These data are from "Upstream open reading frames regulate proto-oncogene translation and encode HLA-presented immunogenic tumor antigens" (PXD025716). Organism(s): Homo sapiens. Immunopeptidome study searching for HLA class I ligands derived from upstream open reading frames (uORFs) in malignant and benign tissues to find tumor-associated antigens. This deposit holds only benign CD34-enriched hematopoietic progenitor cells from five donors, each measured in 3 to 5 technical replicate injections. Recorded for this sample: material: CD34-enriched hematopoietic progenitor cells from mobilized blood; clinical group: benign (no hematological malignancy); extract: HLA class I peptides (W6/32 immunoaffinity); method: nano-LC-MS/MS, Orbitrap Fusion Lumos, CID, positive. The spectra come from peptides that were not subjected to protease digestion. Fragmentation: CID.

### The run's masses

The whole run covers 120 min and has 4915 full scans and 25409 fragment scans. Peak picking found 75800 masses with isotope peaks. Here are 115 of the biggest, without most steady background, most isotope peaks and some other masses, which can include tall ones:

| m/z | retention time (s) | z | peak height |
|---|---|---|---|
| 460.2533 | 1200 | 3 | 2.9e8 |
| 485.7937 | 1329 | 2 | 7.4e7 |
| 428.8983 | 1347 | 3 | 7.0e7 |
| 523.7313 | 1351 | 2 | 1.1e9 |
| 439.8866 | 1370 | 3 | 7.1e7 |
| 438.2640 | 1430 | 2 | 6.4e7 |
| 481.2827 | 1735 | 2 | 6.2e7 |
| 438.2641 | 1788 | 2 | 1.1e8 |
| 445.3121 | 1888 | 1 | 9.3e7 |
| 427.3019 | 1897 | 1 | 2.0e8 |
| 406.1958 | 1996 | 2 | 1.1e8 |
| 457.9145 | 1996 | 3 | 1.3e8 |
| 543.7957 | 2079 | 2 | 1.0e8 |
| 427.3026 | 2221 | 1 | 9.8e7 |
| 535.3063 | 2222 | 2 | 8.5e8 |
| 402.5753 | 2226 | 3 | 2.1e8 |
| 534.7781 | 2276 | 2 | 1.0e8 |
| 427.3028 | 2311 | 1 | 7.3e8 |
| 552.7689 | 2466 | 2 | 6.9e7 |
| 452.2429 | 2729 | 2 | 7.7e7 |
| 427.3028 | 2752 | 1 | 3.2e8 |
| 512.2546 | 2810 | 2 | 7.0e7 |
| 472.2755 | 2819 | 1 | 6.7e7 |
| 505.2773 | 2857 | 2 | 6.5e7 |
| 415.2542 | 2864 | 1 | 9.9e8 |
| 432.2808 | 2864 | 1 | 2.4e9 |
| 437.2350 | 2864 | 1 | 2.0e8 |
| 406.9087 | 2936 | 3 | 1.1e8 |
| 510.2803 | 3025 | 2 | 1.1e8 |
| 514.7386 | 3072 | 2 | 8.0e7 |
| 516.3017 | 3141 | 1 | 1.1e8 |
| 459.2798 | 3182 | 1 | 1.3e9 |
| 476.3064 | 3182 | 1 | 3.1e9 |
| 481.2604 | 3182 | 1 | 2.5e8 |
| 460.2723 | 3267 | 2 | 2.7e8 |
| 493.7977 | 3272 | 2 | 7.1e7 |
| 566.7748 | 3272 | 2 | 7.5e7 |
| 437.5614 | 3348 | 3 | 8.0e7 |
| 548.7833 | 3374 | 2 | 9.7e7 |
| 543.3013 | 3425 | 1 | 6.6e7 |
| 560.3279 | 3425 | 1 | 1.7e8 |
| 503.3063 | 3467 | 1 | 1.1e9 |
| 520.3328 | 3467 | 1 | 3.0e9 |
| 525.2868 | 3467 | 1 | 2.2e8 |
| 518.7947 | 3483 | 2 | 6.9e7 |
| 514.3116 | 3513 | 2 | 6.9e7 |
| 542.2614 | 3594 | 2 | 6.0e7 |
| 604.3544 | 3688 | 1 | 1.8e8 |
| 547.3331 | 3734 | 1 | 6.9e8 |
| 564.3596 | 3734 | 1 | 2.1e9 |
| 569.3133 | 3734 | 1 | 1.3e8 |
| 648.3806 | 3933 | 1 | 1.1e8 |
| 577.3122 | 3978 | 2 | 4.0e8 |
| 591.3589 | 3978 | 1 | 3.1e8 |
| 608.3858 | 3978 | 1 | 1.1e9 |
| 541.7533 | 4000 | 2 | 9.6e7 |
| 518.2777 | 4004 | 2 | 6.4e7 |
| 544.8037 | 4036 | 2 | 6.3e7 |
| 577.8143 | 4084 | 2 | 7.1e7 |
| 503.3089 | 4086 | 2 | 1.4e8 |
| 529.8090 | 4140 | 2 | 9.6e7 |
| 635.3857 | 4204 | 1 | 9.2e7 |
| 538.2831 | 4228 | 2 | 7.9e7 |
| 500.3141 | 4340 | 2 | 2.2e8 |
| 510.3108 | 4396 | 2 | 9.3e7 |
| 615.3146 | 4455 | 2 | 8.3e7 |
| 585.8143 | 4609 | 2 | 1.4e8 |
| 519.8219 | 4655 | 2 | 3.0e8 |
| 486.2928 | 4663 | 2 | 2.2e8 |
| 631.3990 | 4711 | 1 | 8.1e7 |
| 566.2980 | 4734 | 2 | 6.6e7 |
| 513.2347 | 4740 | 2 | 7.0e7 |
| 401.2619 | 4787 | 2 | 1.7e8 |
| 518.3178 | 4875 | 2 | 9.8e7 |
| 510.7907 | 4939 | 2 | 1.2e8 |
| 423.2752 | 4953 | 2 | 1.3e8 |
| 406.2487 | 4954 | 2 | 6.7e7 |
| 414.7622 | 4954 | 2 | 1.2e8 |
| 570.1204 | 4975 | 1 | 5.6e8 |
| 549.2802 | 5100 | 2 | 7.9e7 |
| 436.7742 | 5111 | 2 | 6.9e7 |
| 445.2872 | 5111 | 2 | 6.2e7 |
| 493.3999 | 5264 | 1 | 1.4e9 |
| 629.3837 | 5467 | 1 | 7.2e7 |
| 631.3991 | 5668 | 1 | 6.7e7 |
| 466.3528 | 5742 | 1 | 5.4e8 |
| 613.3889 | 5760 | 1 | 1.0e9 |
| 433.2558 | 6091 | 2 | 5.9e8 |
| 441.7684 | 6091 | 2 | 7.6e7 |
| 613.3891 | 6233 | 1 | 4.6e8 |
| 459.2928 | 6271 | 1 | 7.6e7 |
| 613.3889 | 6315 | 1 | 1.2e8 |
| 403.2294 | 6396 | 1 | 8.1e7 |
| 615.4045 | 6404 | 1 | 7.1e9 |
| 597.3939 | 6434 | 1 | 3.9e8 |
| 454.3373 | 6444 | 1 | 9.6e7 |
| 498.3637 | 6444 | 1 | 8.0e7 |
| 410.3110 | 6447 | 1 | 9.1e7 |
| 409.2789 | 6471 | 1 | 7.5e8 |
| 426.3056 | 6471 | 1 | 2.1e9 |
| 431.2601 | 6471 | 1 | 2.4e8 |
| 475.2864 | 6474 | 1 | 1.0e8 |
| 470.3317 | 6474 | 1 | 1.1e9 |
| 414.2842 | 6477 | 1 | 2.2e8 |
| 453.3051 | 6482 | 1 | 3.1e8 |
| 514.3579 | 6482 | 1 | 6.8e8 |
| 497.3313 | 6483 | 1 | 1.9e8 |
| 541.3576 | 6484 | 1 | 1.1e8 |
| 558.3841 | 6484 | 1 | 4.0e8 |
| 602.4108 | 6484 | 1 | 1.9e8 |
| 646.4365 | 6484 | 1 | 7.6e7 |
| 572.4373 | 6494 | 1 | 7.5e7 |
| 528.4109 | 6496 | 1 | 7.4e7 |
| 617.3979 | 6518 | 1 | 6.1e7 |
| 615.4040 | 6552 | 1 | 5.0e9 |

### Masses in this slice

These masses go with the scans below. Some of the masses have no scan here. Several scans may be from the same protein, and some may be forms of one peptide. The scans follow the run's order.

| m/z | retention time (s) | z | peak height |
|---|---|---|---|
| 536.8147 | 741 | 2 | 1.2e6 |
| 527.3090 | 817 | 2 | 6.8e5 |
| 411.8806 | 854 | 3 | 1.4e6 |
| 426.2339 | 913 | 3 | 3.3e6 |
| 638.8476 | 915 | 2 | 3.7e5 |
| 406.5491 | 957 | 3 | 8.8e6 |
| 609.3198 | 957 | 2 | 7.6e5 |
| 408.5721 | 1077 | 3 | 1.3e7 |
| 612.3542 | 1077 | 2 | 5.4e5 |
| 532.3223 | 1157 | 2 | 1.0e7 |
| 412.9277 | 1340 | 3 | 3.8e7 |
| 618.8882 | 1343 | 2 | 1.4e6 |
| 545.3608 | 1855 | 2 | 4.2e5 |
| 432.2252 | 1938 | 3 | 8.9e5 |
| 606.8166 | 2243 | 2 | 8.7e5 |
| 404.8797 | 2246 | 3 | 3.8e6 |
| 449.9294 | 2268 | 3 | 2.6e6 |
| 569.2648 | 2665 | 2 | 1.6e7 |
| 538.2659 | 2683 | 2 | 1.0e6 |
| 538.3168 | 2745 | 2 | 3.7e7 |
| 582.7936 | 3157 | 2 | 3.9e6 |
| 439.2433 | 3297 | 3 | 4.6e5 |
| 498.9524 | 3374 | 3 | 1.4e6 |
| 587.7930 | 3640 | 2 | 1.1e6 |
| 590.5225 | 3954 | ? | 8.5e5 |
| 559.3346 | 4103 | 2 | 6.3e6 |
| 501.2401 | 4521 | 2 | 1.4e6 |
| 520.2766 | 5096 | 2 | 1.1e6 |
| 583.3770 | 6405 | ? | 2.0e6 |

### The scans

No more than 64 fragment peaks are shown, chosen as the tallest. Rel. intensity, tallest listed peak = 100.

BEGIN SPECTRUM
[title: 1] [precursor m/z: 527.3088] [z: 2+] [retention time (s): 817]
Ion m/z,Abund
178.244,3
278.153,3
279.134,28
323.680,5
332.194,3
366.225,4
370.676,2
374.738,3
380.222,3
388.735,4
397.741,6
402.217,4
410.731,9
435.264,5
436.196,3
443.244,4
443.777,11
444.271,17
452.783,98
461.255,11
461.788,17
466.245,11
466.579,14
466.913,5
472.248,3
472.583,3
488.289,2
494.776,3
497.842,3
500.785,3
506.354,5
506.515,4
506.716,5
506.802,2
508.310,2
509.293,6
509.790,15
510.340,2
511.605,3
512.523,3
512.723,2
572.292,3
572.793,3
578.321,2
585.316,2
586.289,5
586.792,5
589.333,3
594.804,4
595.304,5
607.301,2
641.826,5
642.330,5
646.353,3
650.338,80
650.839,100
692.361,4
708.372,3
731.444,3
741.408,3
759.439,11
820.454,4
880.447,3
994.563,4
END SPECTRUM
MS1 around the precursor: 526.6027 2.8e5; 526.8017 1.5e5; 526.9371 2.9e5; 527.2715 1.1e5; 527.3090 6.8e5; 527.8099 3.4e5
Fragment matches:
ion	m/z
y2	278.153
y5	585.316
y7	741.408
b6 2+	332.194
b7 2+	388.735
b8 2+	452.783
b5-NH3	589.333
b6-NH3	646.353
b6-NH3 2+	323.680
b7-NH3	759.439
b7-NH3 2+	380.222
b8-H2O 2+	443.777
b8-NH3 2+	444.271
Ranking: {"RRVGHGIKM": 0.99}

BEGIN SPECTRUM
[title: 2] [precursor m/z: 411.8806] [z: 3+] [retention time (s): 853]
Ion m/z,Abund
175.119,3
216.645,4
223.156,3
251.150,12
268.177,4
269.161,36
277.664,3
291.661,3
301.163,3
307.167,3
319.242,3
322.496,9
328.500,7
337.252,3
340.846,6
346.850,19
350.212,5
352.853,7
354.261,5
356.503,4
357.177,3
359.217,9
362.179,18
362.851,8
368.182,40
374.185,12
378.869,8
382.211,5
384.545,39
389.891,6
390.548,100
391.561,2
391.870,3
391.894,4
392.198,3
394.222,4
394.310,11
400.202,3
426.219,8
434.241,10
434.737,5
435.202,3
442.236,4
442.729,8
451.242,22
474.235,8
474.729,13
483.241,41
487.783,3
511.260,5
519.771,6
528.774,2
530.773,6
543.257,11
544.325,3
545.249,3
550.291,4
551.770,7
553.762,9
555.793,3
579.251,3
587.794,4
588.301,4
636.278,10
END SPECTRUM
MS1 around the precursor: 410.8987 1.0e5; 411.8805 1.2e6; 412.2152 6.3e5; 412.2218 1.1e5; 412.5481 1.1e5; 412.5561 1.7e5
Fragment matches:
ion	m/z
y2	269.161
b5 2+	382.211
b7 2+	483.241
b8 2+	551.770
y2-H2O	251.150
b7-H2O 2+	474.235
b7-NH3 2+	474.729
b8-NH3 2+	543.257
precursor-CH4SO 3+	390.548
Ranking: {"RRFM[+15.9949]RSDHL": 0.90}

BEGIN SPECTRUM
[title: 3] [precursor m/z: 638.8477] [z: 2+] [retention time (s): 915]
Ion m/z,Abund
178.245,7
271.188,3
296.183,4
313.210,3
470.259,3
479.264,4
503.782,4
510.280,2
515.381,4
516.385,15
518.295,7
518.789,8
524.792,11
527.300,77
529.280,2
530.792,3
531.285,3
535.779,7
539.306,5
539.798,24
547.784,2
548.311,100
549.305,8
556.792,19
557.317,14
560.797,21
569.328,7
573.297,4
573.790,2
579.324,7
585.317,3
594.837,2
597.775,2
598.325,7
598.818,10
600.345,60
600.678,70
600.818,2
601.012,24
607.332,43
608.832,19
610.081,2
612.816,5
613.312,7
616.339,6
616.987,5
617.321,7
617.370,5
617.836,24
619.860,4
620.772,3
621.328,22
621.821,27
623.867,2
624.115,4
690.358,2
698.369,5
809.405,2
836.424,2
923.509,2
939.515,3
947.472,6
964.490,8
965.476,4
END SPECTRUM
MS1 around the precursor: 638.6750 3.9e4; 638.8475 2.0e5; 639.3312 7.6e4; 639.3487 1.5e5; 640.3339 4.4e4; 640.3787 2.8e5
Fragment matches:
ion	m/z
y4	579.324
y6	836.424
y7	964.490
y8 2+	560.797
b2	313.210
b4	569.328
b5	698.369
b7	939.515
b7 2+	470.259
b8 2+	548.311
y5-H2O	690.358
b2-NH3	296.183
b6-NH3	809.405
b8-H2O 2+	539.306
b8-NH3 2+	539.798
Ranking: {"RRQQEQLRY": 0.99}

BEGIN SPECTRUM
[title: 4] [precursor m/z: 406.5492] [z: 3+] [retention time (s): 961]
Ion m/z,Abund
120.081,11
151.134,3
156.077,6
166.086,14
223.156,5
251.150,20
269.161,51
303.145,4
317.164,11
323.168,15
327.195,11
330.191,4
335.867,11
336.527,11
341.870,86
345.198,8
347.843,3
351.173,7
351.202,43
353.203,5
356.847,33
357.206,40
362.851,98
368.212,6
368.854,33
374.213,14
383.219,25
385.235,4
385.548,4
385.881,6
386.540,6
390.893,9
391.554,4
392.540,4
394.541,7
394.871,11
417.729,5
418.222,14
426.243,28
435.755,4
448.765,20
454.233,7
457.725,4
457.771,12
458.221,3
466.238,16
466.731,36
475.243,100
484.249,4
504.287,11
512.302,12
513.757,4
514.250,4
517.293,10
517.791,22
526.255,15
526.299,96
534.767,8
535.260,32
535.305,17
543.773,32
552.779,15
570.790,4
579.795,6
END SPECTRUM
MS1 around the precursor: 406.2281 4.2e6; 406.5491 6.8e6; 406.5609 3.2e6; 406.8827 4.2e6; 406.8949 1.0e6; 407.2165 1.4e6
Compared with scan 2, the neutral mass is about 15.99 Da lighter. Recurring here: scan 2's y2. Moved by the same mass, divided by the ion's charge: that scan's b5 2+ to 374.213, b7 2+ to 475.243, b8 2+ to 543.773.
Fragment matches:
ion	m/z
y2	269.161
b5 2+	374.213
b6 2+	417.729
b7 2+	475.243
b8 2+	543.773
y2-H2O	251.150
b7-H2O 2+	466.238
b7-NH3 2+	466.731
b8-H2O 2+	534.767
b8-NH3 2+	535.260
immonium F	120.081
Ranking: {"RRFMRSDHL": 0.98}

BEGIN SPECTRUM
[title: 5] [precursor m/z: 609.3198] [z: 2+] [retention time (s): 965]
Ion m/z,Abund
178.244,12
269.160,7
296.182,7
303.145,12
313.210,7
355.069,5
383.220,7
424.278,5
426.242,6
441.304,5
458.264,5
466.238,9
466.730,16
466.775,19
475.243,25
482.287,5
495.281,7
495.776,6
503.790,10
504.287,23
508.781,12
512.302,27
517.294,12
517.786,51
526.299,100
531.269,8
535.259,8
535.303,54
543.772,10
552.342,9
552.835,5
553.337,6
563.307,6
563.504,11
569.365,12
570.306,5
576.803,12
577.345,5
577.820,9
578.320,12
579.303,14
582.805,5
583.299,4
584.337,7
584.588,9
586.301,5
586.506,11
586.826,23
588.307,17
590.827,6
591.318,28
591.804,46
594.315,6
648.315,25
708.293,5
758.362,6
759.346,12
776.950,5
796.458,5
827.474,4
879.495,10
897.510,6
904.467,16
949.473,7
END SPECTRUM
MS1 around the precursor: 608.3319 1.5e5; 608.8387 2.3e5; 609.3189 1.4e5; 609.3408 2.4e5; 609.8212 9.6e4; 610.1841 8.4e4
Same neutral mass as scan 4, at another charge and at about the same time. The peaks in common include scan 4's b7 2+, b8 2+ and y2.
Fragment matches:
ion	m/z
y2	269.160
y6	758.362
y8 2+	531.269
b2	313.210
b4	591.318
b7	949.473
b7 2+	475.243
b8 2+	543.772
b2-NH3	296.182
b7-H2O 2+	466.238
b7-NH3 2+	466.730
b8-NH3 2+	535.259
Ranking: {"RRFMRSDHL": 0.99}

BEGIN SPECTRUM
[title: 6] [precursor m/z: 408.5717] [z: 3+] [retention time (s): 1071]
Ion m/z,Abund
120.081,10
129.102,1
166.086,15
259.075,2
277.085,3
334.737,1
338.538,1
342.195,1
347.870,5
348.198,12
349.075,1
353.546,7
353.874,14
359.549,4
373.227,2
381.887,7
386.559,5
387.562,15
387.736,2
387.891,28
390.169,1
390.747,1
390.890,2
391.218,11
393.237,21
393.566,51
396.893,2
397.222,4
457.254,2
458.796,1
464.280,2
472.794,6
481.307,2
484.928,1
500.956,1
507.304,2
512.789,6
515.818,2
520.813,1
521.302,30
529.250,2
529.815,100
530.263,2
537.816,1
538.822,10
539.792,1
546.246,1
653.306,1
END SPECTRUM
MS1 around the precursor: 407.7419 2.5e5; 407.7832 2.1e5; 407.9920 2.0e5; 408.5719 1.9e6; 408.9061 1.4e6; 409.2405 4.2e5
Fragment matches:
ion	m/z
y1	166.086
b5 2+	334.737
b7 2+	472.794
b8 2+	529.815
y8-NH3 2+	539.792
b6-NH3 2+	390.747
b7-NH3 2+	464.280
b8-H2O 2+	520.813
b8-NH3 2+	521.302
immonium F	120.081
Ranking: {"KRKVREFNF": 0.90}

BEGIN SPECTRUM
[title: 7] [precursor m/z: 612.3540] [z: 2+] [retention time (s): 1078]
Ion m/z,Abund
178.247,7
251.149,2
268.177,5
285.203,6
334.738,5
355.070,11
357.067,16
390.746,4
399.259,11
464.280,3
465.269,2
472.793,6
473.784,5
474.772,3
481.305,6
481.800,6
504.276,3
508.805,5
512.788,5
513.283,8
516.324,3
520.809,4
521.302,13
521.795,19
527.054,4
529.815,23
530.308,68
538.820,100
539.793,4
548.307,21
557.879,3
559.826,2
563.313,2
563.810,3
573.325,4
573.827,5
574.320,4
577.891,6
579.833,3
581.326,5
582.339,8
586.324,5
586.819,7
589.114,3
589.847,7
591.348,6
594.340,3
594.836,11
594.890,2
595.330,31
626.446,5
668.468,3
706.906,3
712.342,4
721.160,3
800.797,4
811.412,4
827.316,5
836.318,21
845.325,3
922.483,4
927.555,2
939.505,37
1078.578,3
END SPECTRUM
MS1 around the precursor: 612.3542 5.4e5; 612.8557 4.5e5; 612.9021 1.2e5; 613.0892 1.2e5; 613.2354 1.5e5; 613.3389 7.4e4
The same neutral mass as scan 6, in a different charge state and at about the same time. Shared peaks include that scan's b5 2+, b7 2+ and b8 2+.
Fragment matches:
ion	m/z
y5	712.342
y6	811.412
y7	939.505
y8 2+	548.307
b2	285.203
b5	668.468
b5 2+	334.738
b6 2+	399.259
b7 2+	472.793
b8 2+	529.815
y7-NH3	922.483
y8-NH3	1078.578
y8-NH3 2+	539.793
b2-NH3	268.177
b6-NH3 2+	390.746
b7-NH3	927.555
b7-NH3 2+	464.280
b8-H2O 2+	520.809
b8-NH3 2+	521.302
Ranking: {"KRKVREFNF": 0.99}

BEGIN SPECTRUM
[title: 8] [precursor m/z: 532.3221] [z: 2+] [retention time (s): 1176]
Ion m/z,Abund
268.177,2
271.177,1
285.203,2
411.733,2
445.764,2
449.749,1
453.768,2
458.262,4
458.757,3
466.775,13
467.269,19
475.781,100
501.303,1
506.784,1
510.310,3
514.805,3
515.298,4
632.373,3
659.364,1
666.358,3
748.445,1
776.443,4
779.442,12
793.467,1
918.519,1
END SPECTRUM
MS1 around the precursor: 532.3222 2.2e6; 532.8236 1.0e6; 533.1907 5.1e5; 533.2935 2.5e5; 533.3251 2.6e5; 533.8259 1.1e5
Fragment matches:
ion	m/z
y6	632.373
y7	779.442
b2	285.203
b7	776.443
b8 2+	466.775
y2-NH3	271.177
y8-NH3	918.519
b2-NH3	268.177
b6-H2O	659.364
b8-NH3 2+	458.262
a7	748.445
Ranking: {"KRFSGTVRL": 0.99}

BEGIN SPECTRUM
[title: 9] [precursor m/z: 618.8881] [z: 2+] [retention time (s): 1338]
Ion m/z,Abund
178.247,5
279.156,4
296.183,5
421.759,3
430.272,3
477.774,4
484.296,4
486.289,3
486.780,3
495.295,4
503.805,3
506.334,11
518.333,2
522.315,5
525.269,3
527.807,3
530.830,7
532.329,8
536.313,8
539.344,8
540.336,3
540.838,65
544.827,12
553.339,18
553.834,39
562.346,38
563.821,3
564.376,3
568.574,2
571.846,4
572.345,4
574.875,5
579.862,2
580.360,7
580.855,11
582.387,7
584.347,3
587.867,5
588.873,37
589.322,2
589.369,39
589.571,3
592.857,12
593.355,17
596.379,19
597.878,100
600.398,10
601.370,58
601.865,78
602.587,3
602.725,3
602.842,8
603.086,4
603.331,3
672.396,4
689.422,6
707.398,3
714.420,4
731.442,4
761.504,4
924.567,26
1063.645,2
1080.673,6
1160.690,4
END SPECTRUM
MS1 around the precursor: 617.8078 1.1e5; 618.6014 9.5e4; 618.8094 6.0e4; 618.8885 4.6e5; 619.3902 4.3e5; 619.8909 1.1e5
Fragment matches:
ion	m/z
y4	506.334
y6	761.504
y7	924.567
y8	1080.673
y8 2+	540.838
b5	731.442
b6 2+	430.272
b7 2+	503.805
b8 2+	553.339
y8-NH3	1063.645
y8-NH3 2+	532.329
b2-NH3	296.183
b5-NH3	714.420
b6-NH3 2+	421.759
b7-NH3 2+	495.295
b8-NH3 2+	544.827
Ranking: {"RRYVRKFVL": 0.99}

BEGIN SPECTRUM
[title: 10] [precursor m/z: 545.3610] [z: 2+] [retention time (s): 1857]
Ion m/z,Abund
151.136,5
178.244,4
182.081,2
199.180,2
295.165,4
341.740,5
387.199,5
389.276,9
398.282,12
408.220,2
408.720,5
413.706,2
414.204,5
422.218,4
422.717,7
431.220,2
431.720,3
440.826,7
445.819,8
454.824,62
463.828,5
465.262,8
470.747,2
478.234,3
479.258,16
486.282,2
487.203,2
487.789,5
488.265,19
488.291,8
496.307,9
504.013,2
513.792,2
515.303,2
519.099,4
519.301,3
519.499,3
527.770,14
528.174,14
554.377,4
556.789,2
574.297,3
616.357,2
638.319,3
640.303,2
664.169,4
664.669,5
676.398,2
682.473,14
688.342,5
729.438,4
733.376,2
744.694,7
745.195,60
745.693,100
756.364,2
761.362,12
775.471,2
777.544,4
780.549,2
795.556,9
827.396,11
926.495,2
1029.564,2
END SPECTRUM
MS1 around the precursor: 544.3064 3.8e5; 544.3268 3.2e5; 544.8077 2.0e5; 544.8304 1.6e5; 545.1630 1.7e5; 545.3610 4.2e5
Fragment matches:
ion	m/z
y1	182.081
y2	295.165
b5	554.377
b6	682.473
b6 2+	341.740
b7	795.556
b7 2+	398.282
b8 2+	454.824
b7-H2O	777.544
b7-H2O 2+	389.276
b8-H2O 2+	445.819
Ranking: {"GRKVLKLLY": 0.98}

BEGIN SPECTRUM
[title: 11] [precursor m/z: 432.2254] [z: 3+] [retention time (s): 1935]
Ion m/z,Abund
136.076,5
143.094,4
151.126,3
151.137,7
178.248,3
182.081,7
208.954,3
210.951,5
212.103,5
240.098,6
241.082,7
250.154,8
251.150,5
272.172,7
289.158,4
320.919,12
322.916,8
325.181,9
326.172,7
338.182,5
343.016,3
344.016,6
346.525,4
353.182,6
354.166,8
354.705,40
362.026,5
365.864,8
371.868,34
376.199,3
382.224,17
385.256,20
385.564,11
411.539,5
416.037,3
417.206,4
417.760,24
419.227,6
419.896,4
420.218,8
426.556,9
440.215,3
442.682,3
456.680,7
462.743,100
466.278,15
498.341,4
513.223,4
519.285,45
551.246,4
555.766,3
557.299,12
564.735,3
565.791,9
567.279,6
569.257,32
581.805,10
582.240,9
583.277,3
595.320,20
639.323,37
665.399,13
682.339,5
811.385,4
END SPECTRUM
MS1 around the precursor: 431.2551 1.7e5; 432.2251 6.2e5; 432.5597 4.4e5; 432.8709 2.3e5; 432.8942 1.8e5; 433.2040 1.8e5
Fragment matches:
ion	m/z
y1	182.081
y2	338.182
y3	466.278
y4	595.320
y5 2+	354.705
y6 2+	419.227
y7 2+	462.743
y8 2+	519.285
y8 3+	346.525
b9 2+	557.299
y4-H2O 2+	289.158
b2-H2O	240.098
b2-NH3	241.082
b3-H2O	353.182
b3-NH3	354.166
b4-H2O	440.215
b5-H2O	569.257
b6-H2O	682.339
b7-H2O	811.385
immonium Y	136.076
Ranking: {"QEISEIEKRY": 0.99}

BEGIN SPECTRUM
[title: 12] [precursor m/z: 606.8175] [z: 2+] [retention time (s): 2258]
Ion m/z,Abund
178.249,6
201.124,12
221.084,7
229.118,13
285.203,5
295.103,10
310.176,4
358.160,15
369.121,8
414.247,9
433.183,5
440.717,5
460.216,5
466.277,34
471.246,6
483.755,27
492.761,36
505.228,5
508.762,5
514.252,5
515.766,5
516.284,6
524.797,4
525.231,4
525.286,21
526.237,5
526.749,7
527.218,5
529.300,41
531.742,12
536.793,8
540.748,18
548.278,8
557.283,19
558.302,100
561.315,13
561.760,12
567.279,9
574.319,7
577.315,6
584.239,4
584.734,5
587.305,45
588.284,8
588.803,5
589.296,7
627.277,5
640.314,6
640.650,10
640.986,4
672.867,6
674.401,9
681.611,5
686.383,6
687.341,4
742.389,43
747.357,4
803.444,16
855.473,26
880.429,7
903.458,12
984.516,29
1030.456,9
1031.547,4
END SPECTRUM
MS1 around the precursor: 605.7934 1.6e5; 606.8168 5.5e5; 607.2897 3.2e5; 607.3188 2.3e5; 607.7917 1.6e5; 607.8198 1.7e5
Fragment matches:
ion	m/z
y2	310.176
y3	466.277
y5	742.389
y6	855.473
y7	984.516
y7 2+	492.761
y8 2+	557.283
b2	229.118
b3	358.160
b4	471.246
b6	747.357
b7	903.458
b8	1031.547
b8 2+	516.284
y4-H2O	577.315
y7-H2O 2+	483.755
y8-H2O 2+	548.278
a2	201.124
ERK internal	414.247
FERK internal	561.315
Ranking: {"VEELFERKY": 0.99}

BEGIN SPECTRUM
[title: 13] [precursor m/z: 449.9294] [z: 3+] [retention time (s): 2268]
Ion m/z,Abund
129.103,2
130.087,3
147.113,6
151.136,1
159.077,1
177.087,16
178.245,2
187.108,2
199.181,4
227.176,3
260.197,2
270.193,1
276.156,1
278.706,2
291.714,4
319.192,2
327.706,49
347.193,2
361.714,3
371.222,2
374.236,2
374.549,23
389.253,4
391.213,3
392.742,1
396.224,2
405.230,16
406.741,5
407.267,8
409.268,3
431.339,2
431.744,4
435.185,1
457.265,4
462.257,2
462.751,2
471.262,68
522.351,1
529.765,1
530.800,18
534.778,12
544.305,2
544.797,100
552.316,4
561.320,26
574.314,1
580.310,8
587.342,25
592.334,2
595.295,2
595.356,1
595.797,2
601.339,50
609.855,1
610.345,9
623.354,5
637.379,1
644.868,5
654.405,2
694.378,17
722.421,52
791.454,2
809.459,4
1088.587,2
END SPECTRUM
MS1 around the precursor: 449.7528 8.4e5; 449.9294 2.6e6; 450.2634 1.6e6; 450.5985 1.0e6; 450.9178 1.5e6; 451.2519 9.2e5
Fragment matches:
ion	m/z
y1	147.113
y2	260.197
y3	407.267
y6	694.378
b4 2+	270.193
b5	654.405
b5 2+	327.706
b6 2+	371.222
b7 2+	406.741
b8 2+	471.262
b9	1088.587
b9 2+	544.797
b10 2+	601.339
y1-H2O	129.103
y1-NH3	130.087
y3-H2O	389.253
y10-H2O 2+	587.342
b3-NH3	409.268
b4-NH3	522.351
b5-NH3	637.379
b5-NH3 2+	319.192
b8-H2O 2+	462.257
b8-NH3 2+	462.751
b10-H2O 2+	592.334
SA internal	159.077
IL-CO internal	199.181
IL internal	227.176
SAEF internal	435.185
Ranking: {"RRILDSAEFIK": 0.99}

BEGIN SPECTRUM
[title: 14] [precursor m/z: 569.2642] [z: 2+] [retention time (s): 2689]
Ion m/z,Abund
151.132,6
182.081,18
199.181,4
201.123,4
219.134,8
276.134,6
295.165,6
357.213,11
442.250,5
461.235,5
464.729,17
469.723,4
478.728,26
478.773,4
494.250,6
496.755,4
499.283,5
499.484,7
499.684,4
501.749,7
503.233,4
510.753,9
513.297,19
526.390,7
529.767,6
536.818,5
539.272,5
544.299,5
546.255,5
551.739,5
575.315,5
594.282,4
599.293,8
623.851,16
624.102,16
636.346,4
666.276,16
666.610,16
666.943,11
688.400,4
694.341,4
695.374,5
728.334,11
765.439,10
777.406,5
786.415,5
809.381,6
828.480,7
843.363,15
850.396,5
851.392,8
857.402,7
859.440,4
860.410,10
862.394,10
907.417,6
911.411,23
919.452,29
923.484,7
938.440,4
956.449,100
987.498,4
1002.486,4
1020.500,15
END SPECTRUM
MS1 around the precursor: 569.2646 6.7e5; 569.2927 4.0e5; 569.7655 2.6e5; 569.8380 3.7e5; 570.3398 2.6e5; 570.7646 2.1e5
Fragment matches:
ion	m/z
y1	182.081
y2	295.165
y7	862.394
b2	276.134
b5	599.293
b6	728.334
b7	843.363
b8	956.449
b8 2+	478.728
b8-H2O	938.440
b8-H2O 2+	469.723
Ranking: {"FQSHVEDLY": 0.99}

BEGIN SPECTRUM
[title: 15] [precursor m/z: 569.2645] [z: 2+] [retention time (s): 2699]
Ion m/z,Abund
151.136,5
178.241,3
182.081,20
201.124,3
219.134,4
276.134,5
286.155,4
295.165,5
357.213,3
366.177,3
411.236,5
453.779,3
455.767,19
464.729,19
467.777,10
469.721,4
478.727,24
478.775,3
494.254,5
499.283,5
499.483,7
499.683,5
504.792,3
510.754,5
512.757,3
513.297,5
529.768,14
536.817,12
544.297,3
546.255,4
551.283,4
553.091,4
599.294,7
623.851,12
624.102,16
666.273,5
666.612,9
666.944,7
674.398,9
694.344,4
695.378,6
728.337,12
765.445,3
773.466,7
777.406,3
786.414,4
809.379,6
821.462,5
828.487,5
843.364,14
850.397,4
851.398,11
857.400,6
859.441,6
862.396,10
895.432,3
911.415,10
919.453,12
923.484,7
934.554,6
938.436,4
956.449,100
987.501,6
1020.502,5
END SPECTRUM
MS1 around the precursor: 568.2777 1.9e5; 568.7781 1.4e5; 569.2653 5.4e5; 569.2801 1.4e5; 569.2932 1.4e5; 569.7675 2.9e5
Same precursor as scan 14 and at about the same time. Shared peaks include that scan's b5, b6, b7, b8, b8 2+, y1, y2 and y7.
Fragment matches:
ion	m/z
y1	182.081
y2	295.165
y7	862.396
b2	276.134
b5	599.294
b6	728.337
b7	843.364
b8	956.449
b8 2+	478.727
b8-H2O	938.436
b8-H2O 2+	469.721
Ranking: {"FQSHVEDLY": 0.99}
Probable co-eluting peptide: VEHVSRLLW (2+), giving b3 366.177, y5 674.398, y6 773.466, b7 821.462, b8 934.554

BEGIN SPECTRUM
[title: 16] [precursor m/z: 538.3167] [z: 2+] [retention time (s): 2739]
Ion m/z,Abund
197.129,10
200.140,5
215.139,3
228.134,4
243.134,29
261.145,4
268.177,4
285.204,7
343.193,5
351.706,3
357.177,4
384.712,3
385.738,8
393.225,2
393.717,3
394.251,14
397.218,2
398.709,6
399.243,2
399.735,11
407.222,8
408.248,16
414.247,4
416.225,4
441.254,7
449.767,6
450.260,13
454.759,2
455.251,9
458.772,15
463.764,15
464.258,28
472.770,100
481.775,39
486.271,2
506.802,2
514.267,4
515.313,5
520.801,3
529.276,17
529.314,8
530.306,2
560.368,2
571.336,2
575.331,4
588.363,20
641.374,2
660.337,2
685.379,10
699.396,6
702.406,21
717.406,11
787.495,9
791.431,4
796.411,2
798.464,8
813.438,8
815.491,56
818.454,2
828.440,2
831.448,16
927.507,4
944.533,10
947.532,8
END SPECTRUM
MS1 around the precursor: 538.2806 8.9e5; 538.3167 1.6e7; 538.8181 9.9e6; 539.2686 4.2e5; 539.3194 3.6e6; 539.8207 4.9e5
Fragment matches:
ion	m/z
y2	261.145
y7	791.431
y8	947.532
b2	285.204
b5	588.363
b6	702.406
b6 2+	351.706
b7	815.491
b7 2+	408.248
b8	944.533
b8 2+	472.770
y2-H2O	243.134
b2-NH3	268.177
b5-NH3	571.336
b6-NH3	685.379
b6-NH3 2+	343.193
b7-NH3	798.464
b7-H2O 2+	399.243
b7-NH3 2+	399.735
b8-NH3	927.507
b8-H2O 2+	463.764
b8-NH3 2+	464.258
a5	560.368
a7	787.495
precursor-H2O 2+	529.314
NI-CO internal	200.140
NI internal	228.134
NIE internal	357.177
Ranking: {"KRFGVNIEI": 0.99}

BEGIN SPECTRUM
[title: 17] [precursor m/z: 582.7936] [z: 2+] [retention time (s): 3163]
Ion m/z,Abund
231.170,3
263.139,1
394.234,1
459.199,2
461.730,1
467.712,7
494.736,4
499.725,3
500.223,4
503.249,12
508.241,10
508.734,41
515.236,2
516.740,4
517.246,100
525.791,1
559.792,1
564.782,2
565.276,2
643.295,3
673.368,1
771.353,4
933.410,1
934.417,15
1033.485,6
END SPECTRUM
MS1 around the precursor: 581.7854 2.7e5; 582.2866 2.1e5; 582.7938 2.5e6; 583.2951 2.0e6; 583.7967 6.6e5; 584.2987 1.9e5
Fragment matches:
ion	m/z
y2	231.170
y3	394.234
b4	515.236
b5	643.295
b6	771.353
b7	934.417
b7 2+	467.712
b8	1033.485
b8 2+	517.246
b7-NH3 2+	459.199
b8-H2O 2+	508.241
b8-NH3 2+	508.734
YV internal	263.139
Ranking: {"GRWDQQYVI": 0.99}

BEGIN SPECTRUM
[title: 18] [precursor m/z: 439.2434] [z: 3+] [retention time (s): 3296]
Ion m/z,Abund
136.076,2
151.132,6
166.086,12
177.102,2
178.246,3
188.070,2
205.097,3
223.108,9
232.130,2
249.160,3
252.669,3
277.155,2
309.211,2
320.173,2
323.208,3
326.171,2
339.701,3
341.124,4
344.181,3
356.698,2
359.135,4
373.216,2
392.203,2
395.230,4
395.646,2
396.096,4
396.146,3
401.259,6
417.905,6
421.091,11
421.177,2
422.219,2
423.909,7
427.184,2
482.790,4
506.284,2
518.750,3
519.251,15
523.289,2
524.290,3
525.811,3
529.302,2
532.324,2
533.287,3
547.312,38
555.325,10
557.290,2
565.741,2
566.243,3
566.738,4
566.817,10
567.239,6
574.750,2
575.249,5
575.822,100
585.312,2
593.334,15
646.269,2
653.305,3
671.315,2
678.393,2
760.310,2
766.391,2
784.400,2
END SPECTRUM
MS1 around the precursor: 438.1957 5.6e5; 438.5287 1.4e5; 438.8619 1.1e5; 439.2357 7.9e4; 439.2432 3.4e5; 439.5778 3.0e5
Fragment matches:
ion	m/z
y1	166.086
y2	223.108
y5	671.315
y6	784.400
b2	320.173
b4	532.324
b5 2+	323.208
b6 2+	401.259
b7 2+	482.790
b8 2+	547.312
b9 2+	575.822
y2-H2O	205.097
y5-H2O	653.305
y6-H2O	766.391
b9-H2O 2+	566.817
immonium Y	136.076
Ranking: {"YRVLLRYEGF": 0.99}

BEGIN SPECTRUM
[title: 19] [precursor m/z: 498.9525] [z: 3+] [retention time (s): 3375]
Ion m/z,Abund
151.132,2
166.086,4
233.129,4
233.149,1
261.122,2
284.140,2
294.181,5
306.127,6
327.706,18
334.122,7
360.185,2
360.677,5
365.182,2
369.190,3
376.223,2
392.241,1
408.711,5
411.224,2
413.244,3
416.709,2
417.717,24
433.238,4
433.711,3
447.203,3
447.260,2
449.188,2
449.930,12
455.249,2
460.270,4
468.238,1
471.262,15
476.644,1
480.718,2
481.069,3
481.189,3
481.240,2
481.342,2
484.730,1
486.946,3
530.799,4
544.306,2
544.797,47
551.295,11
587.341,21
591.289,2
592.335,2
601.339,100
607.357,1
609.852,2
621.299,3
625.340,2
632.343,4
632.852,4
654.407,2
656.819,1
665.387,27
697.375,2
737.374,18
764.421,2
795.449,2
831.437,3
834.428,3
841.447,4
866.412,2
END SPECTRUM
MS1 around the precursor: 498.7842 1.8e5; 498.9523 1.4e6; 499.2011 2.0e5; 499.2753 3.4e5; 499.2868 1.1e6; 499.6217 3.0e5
Against scan 13, the neutral mass is about 147.07 Da heavier. Shared peaks include scan 13's b5, b5 2+, b8 2+, b9 2+ and b10 2+. Moved by the same mass: scan 13's y1 to 294.181 (y2 here), y6 to 841.447 (y7 here).
Fragment matches:
ion	m/z
y1	166.086
y2	294.181
y7	841.447
b5	654.407
b5 2+	327.706
b8 2+	471.262
b9 2+	544.797
b10 2+	601.339
b11 2+	665.387
b7-NH3	795.449
b10-H2O 2+	592.335
Ranking: {"RRILDSAEFIKF": 0.90}

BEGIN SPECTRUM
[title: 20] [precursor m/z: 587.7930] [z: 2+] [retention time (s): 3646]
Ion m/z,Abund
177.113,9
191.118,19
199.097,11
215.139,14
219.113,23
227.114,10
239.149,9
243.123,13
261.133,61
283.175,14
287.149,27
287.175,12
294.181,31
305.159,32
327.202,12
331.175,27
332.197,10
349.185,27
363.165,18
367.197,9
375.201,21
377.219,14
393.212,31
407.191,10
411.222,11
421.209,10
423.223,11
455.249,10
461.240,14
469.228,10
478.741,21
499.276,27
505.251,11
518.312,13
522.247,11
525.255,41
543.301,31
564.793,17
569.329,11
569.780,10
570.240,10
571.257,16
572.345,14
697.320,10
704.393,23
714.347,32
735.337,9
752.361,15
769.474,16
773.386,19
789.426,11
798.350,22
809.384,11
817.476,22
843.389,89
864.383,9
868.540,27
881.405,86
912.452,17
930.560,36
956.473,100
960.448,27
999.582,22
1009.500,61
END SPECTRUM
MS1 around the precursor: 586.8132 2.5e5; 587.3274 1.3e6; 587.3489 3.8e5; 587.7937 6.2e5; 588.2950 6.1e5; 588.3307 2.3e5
Fragment matches:
ion	m/z
y2	294.181
y3	423.223
y5	714.347
y6	843.389
y7	956.473
y7 2+	478.741
b2	219.113
b3	332.197
b4	461.240
b6	752.361
b7	881.405
b8	1009.500
b8 2+	505.251
y5-NH3	697.320
b6-NH3	735.337
b7-NH3	864.383
a2	191.118
YEK internal	421.209
Ranking: {"FAIEQYEKF": 0.99}

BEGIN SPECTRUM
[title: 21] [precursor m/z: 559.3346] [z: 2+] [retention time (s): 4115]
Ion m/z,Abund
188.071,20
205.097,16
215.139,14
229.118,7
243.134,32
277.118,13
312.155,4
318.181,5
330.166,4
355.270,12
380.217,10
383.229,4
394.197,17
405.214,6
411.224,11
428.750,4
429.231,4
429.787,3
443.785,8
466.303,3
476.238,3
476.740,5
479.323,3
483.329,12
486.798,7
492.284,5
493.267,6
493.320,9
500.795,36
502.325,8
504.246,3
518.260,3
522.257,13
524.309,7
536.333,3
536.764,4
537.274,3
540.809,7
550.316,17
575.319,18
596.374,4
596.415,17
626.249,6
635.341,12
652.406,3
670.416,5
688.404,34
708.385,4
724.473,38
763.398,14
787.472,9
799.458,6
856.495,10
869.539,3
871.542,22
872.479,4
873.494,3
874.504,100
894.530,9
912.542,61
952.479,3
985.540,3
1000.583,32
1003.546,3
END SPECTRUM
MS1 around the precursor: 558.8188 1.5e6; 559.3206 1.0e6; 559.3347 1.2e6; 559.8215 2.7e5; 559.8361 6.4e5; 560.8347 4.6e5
Fragment matches:
ion	m/z
y3	394.197
y4	522.257
y5	635.341
y6	763.398
b3	355.270
b4	483.329
b5	596.415
b6	724.473
y4-H2O	504.246
b4-NH3	466.303
Ranking: {"KLLQLQEVF": 0.85, "LQKIIQFVE": 0.15}
More than one peptide fits the precursor and some of the fragments.
Probable co-eluting peptide: IESVIKELW (2+), giving y1 205.097, b2 243.134, y2 318.181, b3 330.166, b4 429.231, y4 575.319, b6 670.416, y5 688.404, y6 787.472, b7 799.458, y7 874.504, b8 912.542, y8 1003.546

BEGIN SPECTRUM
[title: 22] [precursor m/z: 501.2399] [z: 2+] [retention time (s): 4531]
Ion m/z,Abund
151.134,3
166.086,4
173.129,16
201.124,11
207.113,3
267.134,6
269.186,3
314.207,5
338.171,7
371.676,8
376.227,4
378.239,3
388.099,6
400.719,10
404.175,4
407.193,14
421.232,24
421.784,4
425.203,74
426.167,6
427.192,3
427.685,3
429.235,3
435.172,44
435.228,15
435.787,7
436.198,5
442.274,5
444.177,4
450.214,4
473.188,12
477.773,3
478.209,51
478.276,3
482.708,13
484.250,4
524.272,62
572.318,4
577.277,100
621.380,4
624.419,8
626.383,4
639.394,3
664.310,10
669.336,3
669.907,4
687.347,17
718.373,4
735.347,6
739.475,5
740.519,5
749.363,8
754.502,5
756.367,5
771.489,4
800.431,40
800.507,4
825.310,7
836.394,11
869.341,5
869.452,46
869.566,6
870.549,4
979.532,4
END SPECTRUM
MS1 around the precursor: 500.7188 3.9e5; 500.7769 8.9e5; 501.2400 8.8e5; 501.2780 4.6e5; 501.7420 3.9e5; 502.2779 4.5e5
Fragment matches:
ion	m/z
y1	166.086
y2	267.134
y3	338.171
y4	425.203
y5	524.272
b4	478.209
b5	577.277
b6	664.310
b7	735.347
b8	836.394
y4-H2O	407.193
y7-H2O	749.363
a2	207.113
a4	450.214
Ranking: {"AYGWVSATF": 0.99}
Probable co-eluting peptide: SLLDGHFVL (2+), giving b2 201.124, b3 314.207, y3 378.239, b4 429.235, y5 572.318, y6 687.347, y7 800.431, b8 869.452

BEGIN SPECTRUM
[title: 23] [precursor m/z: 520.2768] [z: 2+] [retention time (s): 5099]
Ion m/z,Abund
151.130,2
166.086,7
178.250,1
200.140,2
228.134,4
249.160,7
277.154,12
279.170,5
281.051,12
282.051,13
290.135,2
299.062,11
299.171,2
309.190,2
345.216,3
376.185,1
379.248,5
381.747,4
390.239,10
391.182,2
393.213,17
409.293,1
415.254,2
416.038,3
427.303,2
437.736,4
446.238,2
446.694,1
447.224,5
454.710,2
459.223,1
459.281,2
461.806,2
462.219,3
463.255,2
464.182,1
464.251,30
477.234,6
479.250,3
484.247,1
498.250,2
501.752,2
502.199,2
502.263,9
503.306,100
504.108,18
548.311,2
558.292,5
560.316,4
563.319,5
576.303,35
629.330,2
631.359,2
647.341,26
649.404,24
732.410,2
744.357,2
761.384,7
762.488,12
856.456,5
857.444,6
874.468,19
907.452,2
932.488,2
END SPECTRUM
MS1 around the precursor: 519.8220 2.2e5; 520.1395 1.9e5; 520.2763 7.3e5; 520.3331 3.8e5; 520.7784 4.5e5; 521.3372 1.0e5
Fragment matches:
ion	m/z
y1	166.086
y2	279.170
y3	393.213
y4	464.251
y5	563.319
b4	477.234
b5	576.303
b6	647.341
b7	761.384
b8	874.468
y3-NH3	376.185
y4-H2O	446.238
y4-NH3	447.224
b4-H2O	459.223
b5-H2O	558.292
b6-H2O	629.330
b7-NH3	744.357
b8-H2O	856.456
b8-NH3	857.444
a5	548.311
ANL internal	299.171
Ranking: {"VFTEVANLF": 0.99}

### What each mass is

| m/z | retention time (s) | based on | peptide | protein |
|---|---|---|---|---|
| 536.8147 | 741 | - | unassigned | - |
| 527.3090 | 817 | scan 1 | RRVGHGIKM | L3MBTL2 |
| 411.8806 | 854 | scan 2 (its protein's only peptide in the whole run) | RRFM[+15.9949]RSDHL | KLF11 (or a close relative) (rests on one peptide) |
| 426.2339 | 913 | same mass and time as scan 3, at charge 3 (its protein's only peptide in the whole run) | RRQQEQLRY | SAFB2 (rests on one peptide) |
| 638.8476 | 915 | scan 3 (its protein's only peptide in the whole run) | RRQQEQLRY | SAFB2 (rests on one peptide) |
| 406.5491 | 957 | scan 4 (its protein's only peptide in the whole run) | RRFMRSDHL | KLF11 (or a close relative) (rests on one peptide) |
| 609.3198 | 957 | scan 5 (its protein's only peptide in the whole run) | RRFMRSDHL | KLF11 (or a close relative) (rests on one peptide) |
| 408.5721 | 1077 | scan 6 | KRKVREFNF | GTF2I |
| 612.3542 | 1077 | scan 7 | KRKVREFNF | GTF2I |
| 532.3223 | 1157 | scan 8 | KRFSGTVRL | RPL10A |
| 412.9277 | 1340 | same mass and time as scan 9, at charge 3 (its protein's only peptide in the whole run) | RRYVRKFVL | CHMP2A (rests on one peptide) |
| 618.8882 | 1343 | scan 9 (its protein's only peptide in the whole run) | RRYVRKFVL | CHMP2A (rests on one peptide) |
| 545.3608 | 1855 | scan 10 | GRKVLKLLY | DTX3L |
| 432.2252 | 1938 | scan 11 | QEISEIEKRY | DTX3L |
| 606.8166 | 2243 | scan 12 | VEELFERKY | GTF2I |
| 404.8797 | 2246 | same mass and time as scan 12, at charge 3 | VEELFERKY | GTF2I |
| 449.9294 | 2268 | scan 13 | RRILDSAEFIK | GTF2I |
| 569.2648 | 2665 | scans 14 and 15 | FQSHVEDLY | GTF2I |
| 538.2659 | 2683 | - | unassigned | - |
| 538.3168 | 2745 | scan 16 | KRFGVNIEI | DTX3L |
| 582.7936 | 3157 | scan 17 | GRWDQQYVI | FANCI |
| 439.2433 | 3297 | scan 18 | YRVLLRYEGF | L3MBTL2 |
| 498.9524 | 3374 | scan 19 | RRILDSAEFIKF | GTF2I |
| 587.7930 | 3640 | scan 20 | FAIEQYEKF | FANCI |
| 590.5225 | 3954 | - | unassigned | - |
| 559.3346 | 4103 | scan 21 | KLLQLQEVF | CASP2 |
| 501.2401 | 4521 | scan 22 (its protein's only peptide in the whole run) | AYGWVSATF | MFSD14B (rests on one peptide) |
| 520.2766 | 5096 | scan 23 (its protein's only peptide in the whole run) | VFTEVANLF | SIN3B (rests on one peptide) |
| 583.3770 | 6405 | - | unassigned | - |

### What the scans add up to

- Scans 1 and 18: 2 peptides of Lethal(3)malignant brain tumor-like protein 2 (L3MBTL2, Q969R5). These scans cover residues 241-250 and 382-390 of its 705 residues.
- Scans 6, 7, 12, 13, 14, 15 and 19: 5 peptides of General transcription factor II-I (GTF2I, P78347). These scans cover residues 343-351, 365-373, 390-398 and 927-938 of its 998 residues.
- Scans 10, 11 and 16: 3 peptides of E3 ubiquitin-protein ligase DTX3L (DTX3L, Q8TDB6). These scans cover residues 259-267, 394-403 and 670-678 of its 740 residues.
- Scans 17 and 20: 2 peptides of Fanconi anemia group I protein (FANCI, Q9NVI1). These scans cover residues 167-175 and 1255-1263 of its 1328 residues.